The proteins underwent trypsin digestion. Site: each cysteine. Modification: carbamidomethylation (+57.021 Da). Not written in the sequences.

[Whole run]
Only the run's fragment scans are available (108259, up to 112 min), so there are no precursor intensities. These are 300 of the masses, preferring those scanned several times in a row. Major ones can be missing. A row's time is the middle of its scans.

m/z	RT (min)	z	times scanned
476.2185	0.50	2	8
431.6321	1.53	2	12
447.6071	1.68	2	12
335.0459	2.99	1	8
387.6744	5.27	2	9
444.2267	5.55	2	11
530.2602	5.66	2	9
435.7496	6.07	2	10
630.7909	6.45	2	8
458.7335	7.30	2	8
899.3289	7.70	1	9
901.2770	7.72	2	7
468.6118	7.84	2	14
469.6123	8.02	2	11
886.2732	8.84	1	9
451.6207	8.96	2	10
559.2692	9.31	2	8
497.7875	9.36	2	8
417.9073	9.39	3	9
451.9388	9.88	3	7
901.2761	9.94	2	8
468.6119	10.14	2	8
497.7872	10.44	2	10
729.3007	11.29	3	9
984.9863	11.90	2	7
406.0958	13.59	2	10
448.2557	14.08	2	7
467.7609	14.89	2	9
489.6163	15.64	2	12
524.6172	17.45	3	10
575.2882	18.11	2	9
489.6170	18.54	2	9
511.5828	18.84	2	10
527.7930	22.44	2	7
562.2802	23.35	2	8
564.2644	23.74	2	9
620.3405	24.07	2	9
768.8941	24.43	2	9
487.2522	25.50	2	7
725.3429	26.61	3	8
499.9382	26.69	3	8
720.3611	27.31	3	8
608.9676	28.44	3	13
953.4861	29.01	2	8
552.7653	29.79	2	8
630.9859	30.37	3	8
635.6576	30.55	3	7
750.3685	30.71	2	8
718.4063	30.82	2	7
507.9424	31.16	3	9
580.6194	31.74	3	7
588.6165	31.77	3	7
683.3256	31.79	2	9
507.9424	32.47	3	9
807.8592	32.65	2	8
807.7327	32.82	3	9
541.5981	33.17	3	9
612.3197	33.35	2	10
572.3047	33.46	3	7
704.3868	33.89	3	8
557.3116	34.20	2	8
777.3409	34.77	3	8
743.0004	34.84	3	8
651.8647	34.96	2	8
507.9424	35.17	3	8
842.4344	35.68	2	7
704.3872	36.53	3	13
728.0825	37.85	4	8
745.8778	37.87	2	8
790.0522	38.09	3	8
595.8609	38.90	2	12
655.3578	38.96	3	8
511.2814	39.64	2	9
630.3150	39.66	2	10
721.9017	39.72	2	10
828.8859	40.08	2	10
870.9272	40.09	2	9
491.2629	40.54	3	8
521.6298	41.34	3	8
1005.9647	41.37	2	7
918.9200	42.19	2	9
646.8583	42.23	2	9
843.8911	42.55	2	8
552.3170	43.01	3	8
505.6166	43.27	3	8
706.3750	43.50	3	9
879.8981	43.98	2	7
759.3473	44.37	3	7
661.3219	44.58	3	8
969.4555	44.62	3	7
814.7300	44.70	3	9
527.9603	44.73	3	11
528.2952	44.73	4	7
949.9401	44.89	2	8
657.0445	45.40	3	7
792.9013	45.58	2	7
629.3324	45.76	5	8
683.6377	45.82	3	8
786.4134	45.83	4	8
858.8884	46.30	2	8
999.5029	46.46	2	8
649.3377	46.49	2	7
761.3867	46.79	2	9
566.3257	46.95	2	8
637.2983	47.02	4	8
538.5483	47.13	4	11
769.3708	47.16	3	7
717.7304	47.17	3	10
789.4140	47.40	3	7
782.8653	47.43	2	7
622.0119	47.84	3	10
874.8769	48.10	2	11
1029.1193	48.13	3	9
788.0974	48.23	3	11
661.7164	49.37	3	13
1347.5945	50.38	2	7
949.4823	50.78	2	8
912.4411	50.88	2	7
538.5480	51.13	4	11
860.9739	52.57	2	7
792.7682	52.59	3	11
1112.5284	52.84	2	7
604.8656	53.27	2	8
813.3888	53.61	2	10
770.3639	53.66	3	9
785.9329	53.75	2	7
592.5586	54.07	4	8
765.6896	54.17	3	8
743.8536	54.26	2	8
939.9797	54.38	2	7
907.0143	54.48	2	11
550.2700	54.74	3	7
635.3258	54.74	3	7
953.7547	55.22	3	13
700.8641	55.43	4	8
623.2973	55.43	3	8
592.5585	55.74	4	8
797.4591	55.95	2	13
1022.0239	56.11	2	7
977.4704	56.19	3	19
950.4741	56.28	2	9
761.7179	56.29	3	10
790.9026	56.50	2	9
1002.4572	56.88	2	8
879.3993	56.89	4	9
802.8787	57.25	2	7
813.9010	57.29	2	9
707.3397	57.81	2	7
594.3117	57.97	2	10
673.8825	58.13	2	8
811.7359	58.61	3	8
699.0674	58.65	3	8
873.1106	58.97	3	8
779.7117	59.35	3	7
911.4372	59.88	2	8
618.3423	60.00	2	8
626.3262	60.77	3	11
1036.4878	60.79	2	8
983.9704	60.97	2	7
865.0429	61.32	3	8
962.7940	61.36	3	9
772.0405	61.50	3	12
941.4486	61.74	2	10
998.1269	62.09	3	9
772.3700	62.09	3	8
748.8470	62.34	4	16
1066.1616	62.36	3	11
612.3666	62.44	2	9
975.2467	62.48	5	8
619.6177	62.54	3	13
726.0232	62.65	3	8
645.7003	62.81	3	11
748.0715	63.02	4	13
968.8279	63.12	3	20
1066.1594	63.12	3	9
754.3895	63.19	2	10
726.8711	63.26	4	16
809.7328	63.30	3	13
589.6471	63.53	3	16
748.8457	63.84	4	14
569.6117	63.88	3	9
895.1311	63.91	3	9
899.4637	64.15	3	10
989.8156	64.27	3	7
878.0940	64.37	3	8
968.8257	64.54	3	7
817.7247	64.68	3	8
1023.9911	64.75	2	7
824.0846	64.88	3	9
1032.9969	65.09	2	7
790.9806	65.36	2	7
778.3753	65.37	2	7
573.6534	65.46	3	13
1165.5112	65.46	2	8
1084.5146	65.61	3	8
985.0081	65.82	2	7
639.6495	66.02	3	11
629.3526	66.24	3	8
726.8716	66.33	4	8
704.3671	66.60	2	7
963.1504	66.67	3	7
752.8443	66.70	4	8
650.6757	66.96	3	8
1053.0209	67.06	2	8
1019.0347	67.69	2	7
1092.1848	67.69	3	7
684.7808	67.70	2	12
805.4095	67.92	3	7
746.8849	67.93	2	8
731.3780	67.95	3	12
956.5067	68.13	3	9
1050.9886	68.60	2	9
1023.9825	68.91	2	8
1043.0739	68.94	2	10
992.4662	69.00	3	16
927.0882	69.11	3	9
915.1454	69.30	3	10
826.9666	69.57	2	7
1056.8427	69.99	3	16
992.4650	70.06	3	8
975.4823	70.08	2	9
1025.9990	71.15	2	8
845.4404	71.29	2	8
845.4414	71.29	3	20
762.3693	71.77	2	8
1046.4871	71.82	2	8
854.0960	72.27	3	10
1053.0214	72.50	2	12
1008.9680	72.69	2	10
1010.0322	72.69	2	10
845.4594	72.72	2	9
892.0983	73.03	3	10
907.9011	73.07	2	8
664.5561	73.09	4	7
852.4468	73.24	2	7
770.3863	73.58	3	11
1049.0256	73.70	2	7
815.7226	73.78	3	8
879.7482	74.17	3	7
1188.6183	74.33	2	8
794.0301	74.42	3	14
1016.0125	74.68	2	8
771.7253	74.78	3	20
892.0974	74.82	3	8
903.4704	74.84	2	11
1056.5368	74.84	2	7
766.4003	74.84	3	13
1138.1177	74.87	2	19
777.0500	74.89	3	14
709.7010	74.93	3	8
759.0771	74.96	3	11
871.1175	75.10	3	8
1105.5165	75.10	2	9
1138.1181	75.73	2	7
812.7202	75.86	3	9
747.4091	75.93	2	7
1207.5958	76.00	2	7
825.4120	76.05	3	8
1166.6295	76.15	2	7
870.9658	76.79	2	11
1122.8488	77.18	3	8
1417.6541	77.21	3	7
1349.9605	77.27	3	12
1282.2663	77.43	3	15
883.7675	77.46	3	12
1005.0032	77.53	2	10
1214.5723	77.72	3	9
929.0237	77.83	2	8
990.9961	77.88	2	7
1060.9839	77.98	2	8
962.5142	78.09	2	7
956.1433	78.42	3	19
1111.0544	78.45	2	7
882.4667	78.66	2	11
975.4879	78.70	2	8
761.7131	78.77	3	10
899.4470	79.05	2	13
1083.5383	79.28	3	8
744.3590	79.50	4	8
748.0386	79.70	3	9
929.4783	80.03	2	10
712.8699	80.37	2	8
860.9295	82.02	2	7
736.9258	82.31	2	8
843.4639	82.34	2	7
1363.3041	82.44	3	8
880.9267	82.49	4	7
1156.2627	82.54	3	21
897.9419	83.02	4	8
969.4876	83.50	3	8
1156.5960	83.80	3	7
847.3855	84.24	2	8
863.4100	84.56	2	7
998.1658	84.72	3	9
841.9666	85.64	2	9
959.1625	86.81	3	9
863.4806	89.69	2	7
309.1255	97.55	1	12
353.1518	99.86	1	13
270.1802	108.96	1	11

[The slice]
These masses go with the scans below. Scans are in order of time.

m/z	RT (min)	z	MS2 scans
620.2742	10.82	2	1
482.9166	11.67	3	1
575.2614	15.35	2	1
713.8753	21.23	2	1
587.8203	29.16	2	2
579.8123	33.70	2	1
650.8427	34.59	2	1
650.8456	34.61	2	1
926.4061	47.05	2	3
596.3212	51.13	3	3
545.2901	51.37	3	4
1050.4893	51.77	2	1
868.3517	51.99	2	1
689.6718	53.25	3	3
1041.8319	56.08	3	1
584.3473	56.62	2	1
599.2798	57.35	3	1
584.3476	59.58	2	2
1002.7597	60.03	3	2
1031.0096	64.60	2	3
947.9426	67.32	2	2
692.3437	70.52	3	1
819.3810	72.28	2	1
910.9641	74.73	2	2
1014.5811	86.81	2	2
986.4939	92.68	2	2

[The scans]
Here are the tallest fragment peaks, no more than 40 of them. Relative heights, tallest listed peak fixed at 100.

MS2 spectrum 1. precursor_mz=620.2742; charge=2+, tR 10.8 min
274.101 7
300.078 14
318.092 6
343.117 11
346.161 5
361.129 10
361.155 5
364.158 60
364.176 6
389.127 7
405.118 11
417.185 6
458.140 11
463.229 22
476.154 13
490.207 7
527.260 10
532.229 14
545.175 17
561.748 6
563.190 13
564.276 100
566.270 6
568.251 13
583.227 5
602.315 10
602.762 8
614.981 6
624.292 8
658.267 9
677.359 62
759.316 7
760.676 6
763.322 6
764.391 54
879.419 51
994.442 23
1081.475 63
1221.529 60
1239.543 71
Peak identities: y3 +CGK at 364.158, y4 +V at 463.229, y5 +T at 564.276, y6 +I at 677.359, y7 +S at 764.391, y8 +D at 879.419, y9 +D at 994.442, y10 +S at 1081.475, b4 at 361.129, b5 +D at 476.154, b6 +S at 563.190, y11-NH3++ at 568.251, b6-H2O at 545.175, b7-H2O at 658.267, b8-H2O at 759.316, parent at 1239.543, int ASD at 274.101, int SDD-H2O at 300.078, int SDD at 318.092, int ASDD at 389.127, int SDDS at 405.118
Hits: {"SASDDSITVCGK": 0.99}

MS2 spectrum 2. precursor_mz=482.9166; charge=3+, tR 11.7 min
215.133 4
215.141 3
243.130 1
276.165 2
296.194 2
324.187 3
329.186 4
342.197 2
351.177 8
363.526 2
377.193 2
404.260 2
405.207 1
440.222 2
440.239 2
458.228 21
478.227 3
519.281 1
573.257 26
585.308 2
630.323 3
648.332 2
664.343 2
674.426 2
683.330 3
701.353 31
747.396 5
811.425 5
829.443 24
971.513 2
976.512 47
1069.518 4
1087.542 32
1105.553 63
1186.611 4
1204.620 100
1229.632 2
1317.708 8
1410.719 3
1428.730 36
Peak identities: y3 +GPR at 329.186, y4 +E at 458.228, y5 +D at 573.257, y6 +K at 701.353, y6++ at 351.177, y7 +K at 829.443, y8 +F at 976.512, y9 +E at 1105.553, y10 +V at 1204.620, y11 +I at 1317.708, b2 +EI at 243.130, b3 +V at 342.197, y4-H2O at 440.222, y6-H2O at 683.330, y7-H2O at 811.425, y9-H2O at 1087.542, y10-H2O at 1186.611, b3-H2O at 324.187, b8-H2O at 971.513, a2 at 215.141, int FKK at 404.260, int EFK at 405.207
Hits: {"EIVEFKKDEGPR": 0.99}

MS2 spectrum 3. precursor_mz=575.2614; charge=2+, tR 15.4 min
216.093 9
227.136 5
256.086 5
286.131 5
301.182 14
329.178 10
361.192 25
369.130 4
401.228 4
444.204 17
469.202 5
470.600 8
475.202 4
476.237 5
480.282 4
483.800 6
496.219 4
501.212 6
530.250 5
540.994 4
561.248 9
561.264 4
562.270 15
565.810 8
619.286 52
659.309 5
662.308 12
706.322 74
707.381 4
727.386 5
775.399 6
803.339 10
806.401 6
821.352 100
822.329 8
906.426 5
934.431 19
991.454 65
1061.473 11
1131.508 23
Peak identities: y2 +WR at 361.192, y4 +SN at 562.270, y5 +G at 619.286, y6 +S at 706.322, y7 +D at 821.352, y8 +L at 934.431, y9 +G at 991.454, b3 +SAG at 216.093, b4 +L at 329.178, b5 +D at 444.204, y7-H2O at 803.339, a4 at 301.182
Hits: {"SAGLDSGSNWR": 0.99}

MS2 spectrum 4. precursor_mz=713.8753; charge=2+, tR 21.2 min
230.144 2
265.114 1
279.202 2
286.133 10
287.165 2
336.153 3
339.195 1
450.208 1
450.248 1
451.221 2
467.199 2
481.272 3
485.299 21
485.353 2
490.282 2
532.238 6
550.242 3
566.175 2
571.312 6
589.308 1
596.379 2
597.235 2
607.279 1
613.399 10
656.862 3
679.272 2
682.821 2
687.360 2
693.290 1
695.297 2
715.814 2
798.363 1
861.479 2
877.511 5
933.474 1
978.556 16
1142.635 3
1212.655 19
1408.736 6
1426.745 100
Peak identities: y4 at 485.299, y5 +K at 613.399, y7 +YT at 877.511, y8 +T at 978.556, y9++ +Y at 571.312, y10 +A at 1212.655, b5 at 550.242, y5-NH3 at 596.379, y8-NH3++ at 481.272, b5-H2O at 532.238, b6-H2O at 695.297, parent at 1426.745, int AYT at 336.153
Hits: {"DVAYTYTKPLQK": 0.99}

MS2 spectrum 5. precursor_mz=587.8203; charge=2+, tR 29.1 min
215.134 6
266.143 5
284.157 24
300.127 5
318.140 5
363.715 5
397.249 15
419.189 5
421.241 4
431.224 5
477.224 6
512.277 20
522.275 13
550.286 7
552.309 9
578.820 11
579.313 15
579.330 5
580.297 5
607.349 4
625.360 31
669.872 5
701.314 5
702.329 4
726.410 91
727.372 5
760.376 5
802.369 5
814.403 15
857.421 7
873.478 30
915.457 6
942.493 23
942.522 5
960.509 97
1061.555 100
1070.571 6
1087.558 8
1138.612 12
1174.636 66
Peak identities: y3 +HIK at 397.249, y4 +D at 512.277, y5 +I at 625.360, y6 +T at 726.410, y6++ at 363.715, y7 +F at 873.478, y8 +S at 960.509, y9 +T at 1061.555, b2 +IT at 215.134, b5 +SFT at 550.286, b8 +IDH at 915.457, y5-H2O at 607.349, y8-H2O at 942.493, y9-H2O++ at 522.275, b3-H2O at 284.157, b4-H2O at 431.224, b7-H2O at 760.376, parent-H2O++ at 578.820, parent-NH3++ at 579.313, parent at 1174.636
Hits: {"ITSFTIDHIK": 0.99}

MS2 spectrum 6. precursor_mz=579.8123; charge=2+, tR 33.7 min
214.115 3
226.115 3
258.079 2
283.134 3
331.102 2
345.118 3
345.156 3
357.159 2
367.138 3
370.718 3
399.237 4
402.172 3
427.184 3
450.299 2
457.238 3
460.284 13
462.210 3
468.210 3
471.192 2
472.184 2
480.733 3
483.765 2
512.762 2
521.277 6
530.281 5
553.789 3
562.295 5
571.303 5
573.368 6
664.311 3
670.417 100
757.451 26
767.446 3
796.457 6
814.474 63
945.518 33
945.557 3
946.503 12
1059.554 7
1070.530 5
Peak identities: y4 at 460.284, y5 +I at 573.368, y6 +P at 670.417, y7 +S at 757.451, y8 +G at 814.474, y9 +M at 945.518, y10 +N at 1059.554, y10++ at 530.281, b2 +VN at 214.115, b3 +M at 345.156, y7-NH3++ at 370.718, y8-H2O at 796.457, y10-H2O++ at 521.277, b5-NH3 at 472.184, parent-NH3++ at 571.303
Hits: {"VNMGSPILTAR": 0.99}

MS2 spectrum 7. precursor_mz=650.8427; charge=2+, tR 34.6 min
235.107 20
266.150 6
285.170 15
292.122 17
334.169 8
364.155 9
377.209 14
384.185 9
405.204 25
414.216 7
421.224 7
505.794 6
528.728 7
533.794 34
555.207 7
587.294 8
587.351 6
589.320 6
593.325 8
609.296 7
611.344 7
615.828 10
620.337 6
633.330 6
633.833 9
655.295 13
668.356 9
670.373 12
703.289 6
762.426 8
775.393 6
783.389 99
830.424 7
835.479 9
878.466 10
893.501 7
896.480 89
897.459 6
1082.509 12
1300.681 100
Peak identities: y5 at 611.344, y6 +G at 668.356, y7 +D at 783.389, y8 +I at 896.480, y10++ +GL at 533.794, b2 +AY at 235.107, b3 +G at 292.122, b4 +L at 405.204, b6 +ID at 633.330, y8-H2O at 878.466, parent at 1300.681
Hits: {"AYGLIDGVVEHK": 0.90}

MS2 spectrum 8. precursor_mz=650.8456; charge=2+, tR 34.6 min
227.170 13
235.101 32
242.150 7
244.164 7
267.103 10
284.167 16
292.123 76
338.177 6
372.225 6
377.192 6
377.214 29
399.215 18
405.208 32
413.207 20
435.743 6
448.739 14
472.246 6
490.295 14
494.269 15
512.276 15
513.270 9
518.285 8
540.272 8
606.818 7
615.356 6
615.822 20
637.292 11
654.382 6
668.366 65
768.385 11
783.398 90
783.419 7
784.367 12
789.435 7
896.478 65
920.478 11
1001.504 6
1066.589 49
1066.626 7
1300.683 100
Same precursor as scan 7 and at about the same time. Recurring here: scan 7's b2, b3, b4, y6, y7 and y8.
Peak identities: y2 +HK at 284.167, y3 +E at 413.207, y4 +V at 512.276, y6 +GV at 668.366, y7 +D at 783.398, y8 +I at 896.478, y8++ at 448.739, y10 +GL at 1066.589, b2 +AY at 235.101, b3 +G at 292.123, b4 +L at 405.208, b5 +I at 518.285, y4-H2O at 494.269, y11-NH3++ at 606.818, a4 at 377.214, a5 at 490.295, int EH at 267.103
Hits: {"AYGLIDGVVEHK": 0.99}

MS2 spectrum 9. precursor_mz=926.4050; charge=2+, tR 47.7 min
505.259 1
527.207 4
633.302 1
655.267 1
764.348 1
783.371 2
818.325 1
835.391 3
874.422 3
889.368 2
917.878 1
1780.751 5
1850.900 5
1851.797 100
Peak identities: y5 at 633.302, y6 +M at 764.348, y7 +A at 835.391, y15 at 1780.751, b5 at 527.207, b6 +Q at 655.267, b7 +Y at 818.325, b8 +A at 889.368, parent-NH3++ at 917.878, parent at 1851.797
Hits: {"APNDEQYAQAMEDLEK": 0.99}

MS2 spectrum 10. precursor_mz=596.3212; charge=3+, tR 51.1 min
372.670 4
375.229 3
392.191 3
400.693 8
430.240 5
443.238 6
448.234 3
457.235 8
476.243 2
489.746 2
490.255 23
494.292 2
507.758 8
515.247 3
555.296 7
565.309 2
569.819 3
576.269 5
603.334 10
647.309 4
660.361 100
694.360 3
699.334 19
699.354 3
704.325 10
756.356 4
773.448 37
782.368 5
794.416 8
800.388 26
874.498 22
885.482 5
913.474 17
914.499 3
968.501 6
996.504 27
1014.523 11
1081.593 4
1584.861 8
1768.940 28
Peak identities: y5 at 660.361, y6 +I at 773.448, y7 +T at 874.498, y8++ +L at 494.292, b8 at 800.388, b9 +L at 913.474, b10 +T at 1014.523, b10-H2O at 996.504, a9 at 885.482
Hits: {"IAADPAFNLTIDELRK": 0.90}

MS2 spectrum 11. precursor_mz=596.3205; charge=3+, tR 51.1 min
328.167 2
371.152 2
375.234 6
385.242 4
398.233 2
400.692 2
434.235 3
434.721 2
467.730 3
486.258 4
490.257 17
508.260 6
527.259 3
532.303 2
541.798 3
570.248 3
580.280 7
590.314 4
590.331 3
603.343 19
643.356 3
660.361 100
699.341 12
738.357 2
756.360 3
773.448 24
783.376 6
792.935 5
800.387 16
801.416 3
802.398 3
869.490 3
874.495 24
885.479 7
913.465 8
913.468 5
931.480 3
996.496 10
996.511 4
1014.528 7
The same precursor as scan 10 and at about the same time. The peaks in common include that scan's b8, b9, b10, y5, y6 and y7.
Peak identities: y5 at 660.361, y6 +I at 773.448, y7 +T at 874.495, b8 at 800.387, b9 +L at 913.468, b10 +T at 1014.528, b10-H2O at 996.511, a9 at 885.479, parent-H2O+++ at 590.314
Hits: {"IAADPAFNLTIDELRK": 0.90}

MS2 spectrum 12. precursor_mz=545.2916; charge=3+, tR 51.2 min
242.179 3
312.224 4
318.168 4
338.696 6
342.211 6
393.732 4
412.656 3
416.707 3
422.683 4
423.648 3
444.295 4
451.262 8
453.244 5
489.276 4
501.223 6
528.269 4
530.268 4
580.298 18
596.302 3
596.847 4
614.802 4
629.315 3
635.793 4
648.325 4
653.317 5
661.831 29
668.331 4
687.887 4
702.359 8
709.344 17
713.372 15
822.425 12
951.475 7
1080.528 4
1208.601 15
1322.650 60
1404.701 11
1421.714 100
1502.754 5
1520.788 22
Peak identities: y3 +YLR at 451.262, y4 +E at 580.298, y5 +E at 709.344, y6 +I at 822.425, y7 +E at 951.475, y8 +E at 1080.528, y9 +K at 1208.601, y10 +N at 1322.650, y10++ at 661.831, y11 +V at 1421.714, y12 +V at 1520.788, b3 +IVV at 312.224, b6++ +NKE at 342.211, y9-NH3++ at 596.302, y10-NH3++ at 653.317, y11-NH3 at 1404.701, y11-H2O++ at 702.359, y12-H2O at 1502.754, int NKEE at 501.223
Hits: {"IVVNKEEIEEYLR": 0.99}

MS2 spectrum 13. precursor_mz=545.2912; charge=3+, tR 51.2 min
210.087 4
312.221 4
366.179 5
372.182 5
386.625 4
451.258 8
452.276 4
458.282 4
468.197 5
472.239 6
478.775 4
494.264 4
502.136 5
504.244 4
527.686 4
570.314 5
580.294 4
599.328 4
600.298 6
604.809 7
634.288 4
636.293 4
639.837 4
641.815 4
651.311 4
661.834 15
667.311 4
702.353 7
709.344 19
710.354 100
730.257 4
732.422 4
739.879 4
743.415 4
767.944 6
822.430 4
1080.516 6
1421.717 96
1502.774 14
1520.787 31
Same precursor as scan 12 and at about the same time. Shared peaks include scan 12's b3, y3, y5, y6, y8, y10++, y11 and y12.
Peak identities: y3 +YLR at 451.258, y5 +EE at 709.344, y6 +I at 822.430, y8 +EE at 1080.516, y9++ +K at 604.809, y10++ +N at 661.834, y11 +V at 1421.717, y12 +V at 1520.787, b3 +IVV at 312.221, y11-H2O++ at 702.353, y12-H2O at 1502.774, int NKE at 372.182
Hits: {"IVVNKEEIEEYLR": 0.99}

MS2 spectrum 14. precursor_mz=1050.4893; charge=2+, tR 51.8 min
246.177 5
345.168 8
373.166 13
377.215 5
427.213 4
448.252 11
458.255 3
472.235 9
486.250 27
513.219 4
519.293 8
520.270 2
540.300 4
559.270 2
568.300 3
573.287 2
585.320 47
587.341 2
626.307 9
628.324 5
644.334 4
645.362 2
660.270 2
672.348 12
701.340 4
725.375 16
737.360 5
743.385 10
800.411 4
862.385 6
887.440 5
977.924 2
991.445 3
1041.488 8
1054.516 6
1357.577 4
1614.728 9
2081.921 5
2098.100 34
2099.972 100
Peak identities: y2 +VK at 246.177, y3 +M at 377.215, y4 +A at 448.252, y5 +A at 519.293, y7 +SM at 737.360, y13 at 1357.577, y16 +VSA at 1614.728, b4 at 373.166, b5 +I at 486.250, b6 +V at 585.320, b7 +S at 672.348, b8 +A at 743.385, b9 +G at 800.411, b10 +S at 887.440, b8-H2O at 725.375, a5 at 458.255, parent-H2O++ at 1041.488
Hits: {"ASDVIVSAGSCTTNSMAAMVK": 0.99}

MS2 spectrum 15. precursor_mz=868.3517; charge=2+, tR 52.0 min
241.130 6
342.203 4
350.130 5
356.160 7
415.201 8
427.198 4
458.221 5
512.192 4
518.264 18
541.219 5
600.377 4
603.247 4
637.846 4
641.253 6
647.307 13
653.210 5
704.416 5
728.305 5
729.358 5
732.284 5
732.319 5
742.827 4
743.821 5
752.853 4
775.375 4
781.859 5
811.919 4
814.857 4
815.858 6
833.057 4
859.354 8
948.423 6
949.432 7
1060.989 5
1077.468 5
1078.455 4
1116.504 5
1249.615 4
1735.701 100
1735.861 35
Peak identities: y4 at 518.264, y5 +E at 647.307, y7 +DW at 948.423, y8 +E at 1077.468, b5-H2O at 512.192, b6-H2O at 641.253, parent-H2O++ at 859.354, parent at 1735.701, y7 isotope at 949.432
Hits: {"EDGLDEEDWEGWQK": 0.90}

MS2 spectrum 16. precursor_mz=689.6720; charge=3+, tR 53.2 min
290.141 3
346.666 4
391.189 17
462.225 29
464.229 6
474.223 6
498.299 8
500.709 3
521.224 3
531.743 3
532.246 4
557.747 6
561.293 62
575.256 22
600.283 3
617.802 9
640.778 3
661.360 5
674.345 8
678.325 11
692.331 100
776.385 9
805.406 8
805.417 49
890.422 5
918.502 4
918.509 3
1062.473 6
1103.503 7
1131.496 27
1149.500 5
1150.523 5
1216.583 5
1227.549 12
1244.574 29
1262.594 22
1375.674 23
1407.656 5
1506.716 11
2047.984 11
Peak identities: y2 +DR at 290.141, y3 +T at 391.189, y4 +A at 462.225, y5 +V at 561.293, y6 +M at 692.331, y6++ at 346.666, y7 +I at 805.417, y8 +L at 918.509, b4 at 498.299, b5 +Y at 661.360, b6 +D at 776.385, b7 +N at 890.422, b8++ +G at 474.223, b9 +D at 1062.473, b9++ at 531.743, b10 +S at 1149.500, b10++ at 575.256, b11 +L at 1262.594, b12 +I at 1375.674, b13 +M at 1506.716, b10-H2O at 1131.496, b11-H2O at 1244.574, b9++ isotope at 532.246
Hits: {"VREIYDNGDSLIMVATDR": 0.99}

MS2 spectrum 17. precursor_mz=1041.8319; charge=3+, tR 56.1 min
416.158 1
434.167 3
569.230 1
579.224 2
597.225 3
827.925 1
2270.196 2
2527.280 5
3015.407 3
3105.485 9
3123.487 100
Peak identities: y16++ at 827.925, y25 at 2527.280, b4 at 434.167, b5 +Y at 597.225, b4-H2O at 416.158, b5-H2O at 579.224, parent at 3123.487
Hits: {"MSNTYGSNPAYVLAGGGNTSVKDDTTLYVK": 0.60}

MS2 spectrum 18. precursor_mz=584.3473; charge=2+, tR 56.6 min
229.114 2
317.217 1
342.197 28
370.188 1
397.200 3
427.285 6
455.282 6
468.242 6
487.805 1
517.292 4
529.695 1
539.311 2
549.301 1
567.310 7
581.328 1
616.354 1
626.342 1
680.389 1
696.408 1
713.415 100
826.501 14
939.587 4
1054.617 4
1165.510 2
Peak identities: y5 at 517.292, y6 +V at 616.354, y7 +P at 713.415, y8 +I at 826.501, y9 +I at 939.587, y10 +D at 1054.617, b2 +ID at 229.114, b3 +I at 342.197, b4 +I at 455.282, a4 at 427.285, int PVVEAA at 567.310
Hits: {"IDIIPVVEAAK": 0.99}

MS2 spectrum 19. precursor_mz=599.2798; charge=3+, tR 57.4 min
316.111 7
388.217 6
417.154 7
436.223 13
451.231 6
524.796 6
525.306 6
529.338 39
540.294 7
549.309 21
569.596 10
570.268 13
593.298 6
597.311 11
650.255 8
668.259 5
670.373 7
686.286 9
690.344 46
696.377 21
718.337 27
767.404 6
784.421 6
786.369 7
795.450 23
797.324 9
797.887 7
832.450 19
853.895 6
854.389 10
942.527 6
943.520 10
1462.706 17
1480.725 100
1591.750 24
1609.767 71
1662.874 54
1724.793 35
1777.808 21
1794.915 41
Peak identities: y3 +FNR at 436.223, y4 +L at 549.309, y5 +F at 696.377, y6 +V at 795.450, y7 +F at 942.527, y8++ +H at 540.294, y9++ +N at 597.311, y11++ +GE at 690.344, y12 +T at 1480.725, y13 +E at 1609.767, y14 +D at 1724.793, b3 +ADE at 316.111, b4 +T at 417.154, y12-H2O at 1462.706, y13-H2O at 1591.750, y14-H2O++ at 853.895, y14-NH3++ at 854.389
Hits: {"ADETGENHFVFLFNR": 0.99}

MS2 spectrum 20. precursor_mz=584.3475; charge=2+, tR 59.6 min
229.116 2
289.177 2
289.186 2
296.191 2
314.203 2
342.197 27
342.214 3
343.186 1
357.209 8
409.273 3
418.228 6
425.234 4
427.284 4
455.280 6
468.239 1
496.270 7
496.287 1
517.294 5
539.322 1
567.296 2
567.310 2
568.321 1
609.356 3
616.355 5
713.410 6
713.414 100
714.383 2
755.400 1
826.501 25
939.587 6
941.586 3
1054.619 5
Same precursor as scan 18, but 3 min later. The peaks in common include that scan's b3, b4, y5, y6, y7, y8, y9 and y10.
Peak identities: y3 +AAK at 289.186, y4 +E at 418.228, y5 +V at 517.294, y6 +V at 616.355, y7 +P at 713.414, y7++ at 357.209, y8 +I at 826.501, y9 +I at 939.587, y10 +D at 1054.619, b2 +ID at 229.116, b3 +I at 342.197, b4 +I at 455.280, a3 at 314.203, int PVVE at 425.234, int PVVEA at 496.270, int PVVEAA at 567.310
Hits: {"IDIIPVVEAAK": 0.99}

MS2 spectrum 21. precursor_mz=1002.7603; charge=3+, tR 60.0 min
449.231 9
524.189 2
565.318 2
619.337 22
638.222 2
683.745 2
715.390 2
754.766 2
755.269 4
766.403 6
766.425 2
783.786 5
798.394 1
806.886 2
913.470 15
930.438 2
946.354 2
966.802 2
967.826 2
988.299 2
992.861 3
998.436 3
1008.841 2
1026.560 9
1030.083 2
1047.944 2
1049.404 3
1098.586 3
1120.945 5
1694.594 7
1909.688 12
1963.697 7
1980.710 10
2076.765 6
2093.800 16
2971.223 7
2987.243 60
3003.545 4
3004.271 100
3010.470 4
Peak identities: y5 at 449.231, y7 +GL at 619.337, y8 +F at 766.403, y9 +F at 913.470, y10 +I at 1026.560, b10++ at 524.189, b14++ at 754.766, b16 +GE at 1694.594, b18 +NT at 1909.688, b19 +A at 1980.710, b20 +I at 2093.800, b21++ +F at 1120.945, b19-NH3 at 1963.697, b20-NH3 at 2076.765, b14++ isotope at 755.269
Hits: {"GMASMHCSANTDMNGENTAIFFGLSGTGK": 0.90}

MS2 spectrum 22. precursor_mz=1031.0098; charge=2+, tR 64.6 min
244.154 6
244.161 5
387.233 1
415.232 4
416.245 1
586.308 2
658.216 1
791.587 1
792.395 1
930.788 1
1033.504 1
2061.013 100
Peak identities: y2 +PK at 244.161, y5 +NLD at 586.308, b4 at 415.232, parent at 2061.013
Hits: {"MAVIIKELMNGCDNLDPK": 0.60}

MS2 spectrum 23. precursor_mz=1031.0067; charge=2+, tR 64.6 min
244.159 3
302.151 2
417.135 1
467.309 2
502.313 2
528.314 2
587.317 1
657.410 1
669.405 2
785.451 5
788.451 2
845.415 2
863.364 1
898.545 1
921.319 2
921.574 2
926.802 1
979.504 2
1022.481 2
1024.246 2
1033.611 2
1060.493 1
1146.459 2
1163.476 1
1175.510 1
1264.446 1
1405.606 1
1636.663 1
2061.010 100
Peak identities: y2 +PK at 244.159, y10 at 1163.476, y12 +EL at 1405.606, b3 +MAV at 302.151, b5 +II at 528.314, b7 +KE at 785.451, b8 +L at 898.545, y10-NH3 at 1146.459, parent-NH3++ at 1022.481, parent at 2061.010
Hits: {"MAVIIKELMNGCDNLDPK": 0.90}

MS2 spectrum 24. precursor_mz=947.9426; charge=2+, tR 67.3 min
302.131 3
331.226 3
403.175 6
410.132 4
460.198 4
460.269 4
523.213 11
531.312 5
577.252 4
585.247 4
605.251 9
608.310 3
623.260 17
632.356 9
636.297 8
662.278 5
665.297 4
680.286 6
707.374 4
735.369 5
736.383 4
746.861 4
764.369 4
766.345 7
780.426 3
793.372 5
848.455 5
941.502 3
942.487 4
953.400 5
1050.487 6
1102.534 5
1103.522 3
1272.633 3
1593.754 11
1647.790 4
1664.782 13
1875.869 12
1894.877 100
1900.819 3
Peak identities: y6 at 735.369, y10++ at 608.310, y11 +G at 1272.633, y13++ +GY at 746.861, y14 +T at 1593.754, y15 +A at 1664.782, b3 +TEA at 302.131, b4 +T at 403.175, b5 +G at 460.198, b6 +Y at 623.260, b7 +G at 680.286, y15-NH3 at 1647.790, b6-H2O at 605.251, b7-H2O at 662.278, parent at 1894.877
Hits: {"TEATGYGAVYFAEQM[Oxidation]LK": 0.90}

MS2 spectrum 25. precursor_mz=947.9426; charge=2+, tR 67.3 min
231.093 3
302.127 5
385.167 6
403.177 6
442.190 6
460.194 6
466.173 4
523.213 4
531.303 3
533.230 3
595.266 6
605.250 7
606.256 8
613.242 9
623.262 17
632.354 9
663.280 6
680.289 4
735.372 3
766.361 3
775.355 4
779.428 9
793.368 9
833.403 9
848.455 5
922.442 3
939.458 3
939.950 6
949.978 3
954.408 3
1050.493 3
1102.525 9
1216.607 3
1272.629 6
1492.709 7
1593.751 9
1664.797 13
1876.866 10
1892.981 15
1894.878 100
Same precursor as scan 24 and at about the same time. The peaks in common include scan 24's b4, b6, b7, y6, y11, y14 and y15.
Peak identities: y6 at 735.372, y11 at 1272.629, y13 +GY at 1492.709, y14 +T at 1593.751, y15 +A at 1664.797, b2 +TE at 231.093, b4 +AT at 403.177, b6 +GY at 623.262, b7 +G at 680.289, b4-H2O at 385.167, b5-H2O at 442.190, b6-H2O at 605.250, a6 at 595.266, parent at 1894.878
Hits: {"TEATGYGAVYFAEQM[Oxidation]LK": 0.90}

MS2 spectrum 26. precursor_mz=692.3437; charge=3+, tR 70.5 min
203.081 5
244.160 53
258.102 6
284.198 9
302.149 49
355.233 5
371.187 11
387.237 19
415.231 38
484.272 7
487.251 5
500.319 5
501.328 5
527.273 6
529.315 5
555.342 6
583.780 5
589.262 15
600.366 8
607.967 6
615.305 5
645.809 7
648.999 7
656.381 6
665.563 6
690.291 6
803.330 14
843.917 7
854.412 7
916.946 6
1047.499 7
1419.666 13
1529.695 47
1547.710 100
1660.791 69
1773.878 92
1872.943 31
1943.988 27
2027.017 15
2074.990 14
Peak identities: none made
Hits: no confident match

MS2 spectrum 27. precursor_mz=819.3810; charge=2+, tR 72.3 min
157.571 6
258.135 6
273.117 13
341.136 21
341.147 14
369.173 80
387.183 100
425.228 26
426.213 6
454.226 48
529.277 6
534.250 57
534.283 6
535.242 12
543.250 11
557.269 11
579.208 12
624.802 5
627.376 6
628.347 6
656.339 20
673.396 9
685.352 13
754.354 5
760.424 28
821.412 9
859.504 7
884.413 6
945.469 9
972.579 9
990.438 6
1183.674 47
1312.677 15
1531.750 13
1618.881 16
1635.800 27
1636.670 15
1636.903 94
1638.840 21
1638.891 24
Peak identities: y4 at 387.183, y5 +F at 534.250, y7 +GY at 754.354, b4 at 557.269, b5 +V at 656.339, b7 +NN at 884.413, y4-H2O at 369.173, int QEWV at 543.250
Hits: {"IQEWVNNGYFPDGV": 0.80}

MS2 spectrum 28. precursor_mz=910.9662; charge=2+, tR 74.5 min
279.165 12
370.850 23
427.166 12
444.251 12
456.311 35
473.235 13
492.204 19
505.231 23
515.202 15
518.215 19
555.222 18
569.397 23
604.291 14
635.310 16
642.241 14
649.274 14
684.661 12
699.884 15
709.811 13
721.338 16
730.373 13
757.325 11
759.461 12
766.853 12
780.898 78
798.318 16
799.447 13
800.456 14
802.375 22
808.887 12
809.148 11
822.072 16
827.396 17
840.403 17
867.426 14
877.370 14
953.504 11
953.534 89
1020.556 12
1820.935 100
Peak identities: y4 at 456.311, y5 +I at 569.397, y7 +DD at 799.447, y9 +PG at 953.534, b6 at 721.338
Hits: {"LLSEYDFPGDDIPVIK": 0.85}

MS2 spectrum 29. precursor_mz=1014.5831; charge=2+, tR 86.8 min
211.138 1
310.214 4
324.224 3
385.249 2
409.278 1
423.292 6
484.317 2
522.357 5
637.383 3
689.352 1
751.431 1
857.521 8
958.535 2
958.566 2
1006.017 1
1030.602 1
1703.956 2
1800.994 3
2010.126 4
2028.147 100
Peak identities: y3 +RPI at 385.249, y4 +V at 484.317, y7 +PYL at 857.521, y8 +T at 958.566, b2 +IP at 211.138, b3 +L at 324.224, b4 +V at 423.292, b5 +V at 522.357, b6 +D at 637.383, b7 +N at 751.431, y16-NH3 at 1800.994, int PLVV at 409.278
Hits: {"IPLVVDNTFATPYLVRPI": 0.90}

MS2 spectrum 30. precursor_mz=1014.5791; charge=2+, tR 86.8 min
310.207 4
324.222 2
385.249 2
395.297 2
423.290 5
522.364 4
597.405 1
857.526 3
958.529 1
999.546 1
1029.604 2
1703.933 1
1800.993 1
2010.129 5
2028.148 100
The same precursor as scan 29 and at about the same time. The peaks in common include that scan's b3, b4, b5, y3 and y7.
Peak identities: y3 +RPI at 385.249, y5 +LV at 597.405, y7 +PY at 857.526, y9 +AT at 1029.604, b3 +IPL at 324.222, b4 +V at 423.290, b5 +V at 522.364, b9 at 999.546, y16-NH3 at 1800.993, a4 at 395.297, parent at 2028.148
Hits: {"IPLVVDNTFATPYLVRPI": 0.90}

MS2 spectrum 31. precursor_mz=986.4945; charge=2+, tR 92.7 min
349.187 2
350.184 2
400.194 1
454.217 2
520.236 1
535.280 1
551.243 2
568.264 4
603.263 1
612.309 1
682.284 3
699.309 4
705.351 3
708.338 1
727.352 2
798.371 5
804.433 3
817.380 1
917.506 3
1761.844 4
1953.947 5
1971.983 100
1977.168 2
Peak identities: y3 +MAK at 349.187, y6 +QEV at 705.351, y7 +V at 804.433, y8 +I at 917.506, y15 at 1761.844, b4 at 454.217, b5 +N at 568.264, b6 +M at 699.309, b7 +V at 798.371, b5-NH3 at 551.243, b6-NH3 at 682.284, parent at 1971.983
Hits: {"PINENMVQEIVQEVMAK": 0.99}

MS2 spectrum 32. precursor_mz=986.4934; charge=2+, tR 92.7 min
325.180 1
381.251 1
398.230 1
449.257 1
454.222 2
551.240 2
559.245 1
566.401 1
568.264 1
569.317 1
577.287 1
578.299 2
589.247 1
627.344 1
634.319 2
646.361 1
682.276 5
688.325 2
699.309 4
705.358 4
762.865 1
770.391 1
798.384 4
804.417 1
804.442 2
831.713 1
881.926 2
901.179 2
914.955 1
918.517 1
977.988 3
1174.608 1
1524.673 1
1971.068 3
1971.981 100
The same precursor as scan 31 and at about the same time. Recurring here: scan 31's b4, b5, b6, b7, y6 and y7.
Peak identities: y5 at 577.287, y6 +Q at 705.358, y7 +V at 804.417, y10 +QEI at 1174.608, b3 +PIN at 325.180, b4 +E at 454.222, b5 +N at 568.264, b6 +M at 699.309, b7 +V at 798.384, y6-NH3 at 688.325, b5-NH3 at 551.240, b6-NH3 at 682.276, parent-NH3++ at 977.988, parent at 1971.981
Hits: {"PINENMVQEIVQEVMAK": 0.90}

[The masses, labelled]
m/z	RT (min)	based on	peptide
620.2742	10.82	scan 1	SASDDSITVCGK
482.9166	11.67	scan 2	EIVEFKKDEGPR
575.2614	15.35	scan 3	SAGLDSGSNWR
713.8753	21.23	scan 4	DVAYTYTKPLQK
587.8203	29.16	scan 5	ITSFTIDHIK
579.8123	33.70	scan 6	VNMGSPILTAR
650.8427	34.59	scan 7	AYGLIDGVVEHK
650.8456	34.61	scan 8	AYGLIDGVVEHK
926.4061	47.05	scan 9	APNDEQYAQAMEDLEK
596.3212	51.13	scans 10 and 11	IAADPAFNLTIDELRK
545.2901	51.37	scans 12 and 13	IVVNKEEIEEYLR
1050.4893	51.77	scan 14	ASDVIVSAGSCTTNSMAAMVK
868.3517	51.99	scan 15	EDGLDEEDWEGWQK
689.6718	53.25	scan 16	VREIYDNGDSLIMVATDR
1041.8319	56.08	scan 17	MSNTYGSNPAYVLAGGGNTSVKDDTTLYVK (uncertain)
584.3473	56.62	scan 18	IDIIPVVEAAK
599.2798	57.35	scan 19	ADETGENHFVFLFNR
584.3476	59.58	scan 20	IDIIPVVEAAK
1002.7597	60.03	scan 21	GMASMHCSANTDMNGENTAIFFGLSGTGK
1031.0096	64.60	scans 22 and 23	MAVIIKELMNGCDNLDPK
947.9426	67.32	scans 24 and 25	TEATGYGAVYFAEQM[Oxidation]LK
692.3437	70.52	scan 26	not assigned
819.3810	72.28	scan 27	IQEWVNNGYFPDGV (uncertain)
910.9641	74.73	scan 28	LLSEYDFPGDDIPVIK
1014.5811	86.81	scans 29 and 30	IPLVVDNTFATPYLVRPI
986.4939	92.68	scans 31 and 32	PINENMVQEIVQEVMAK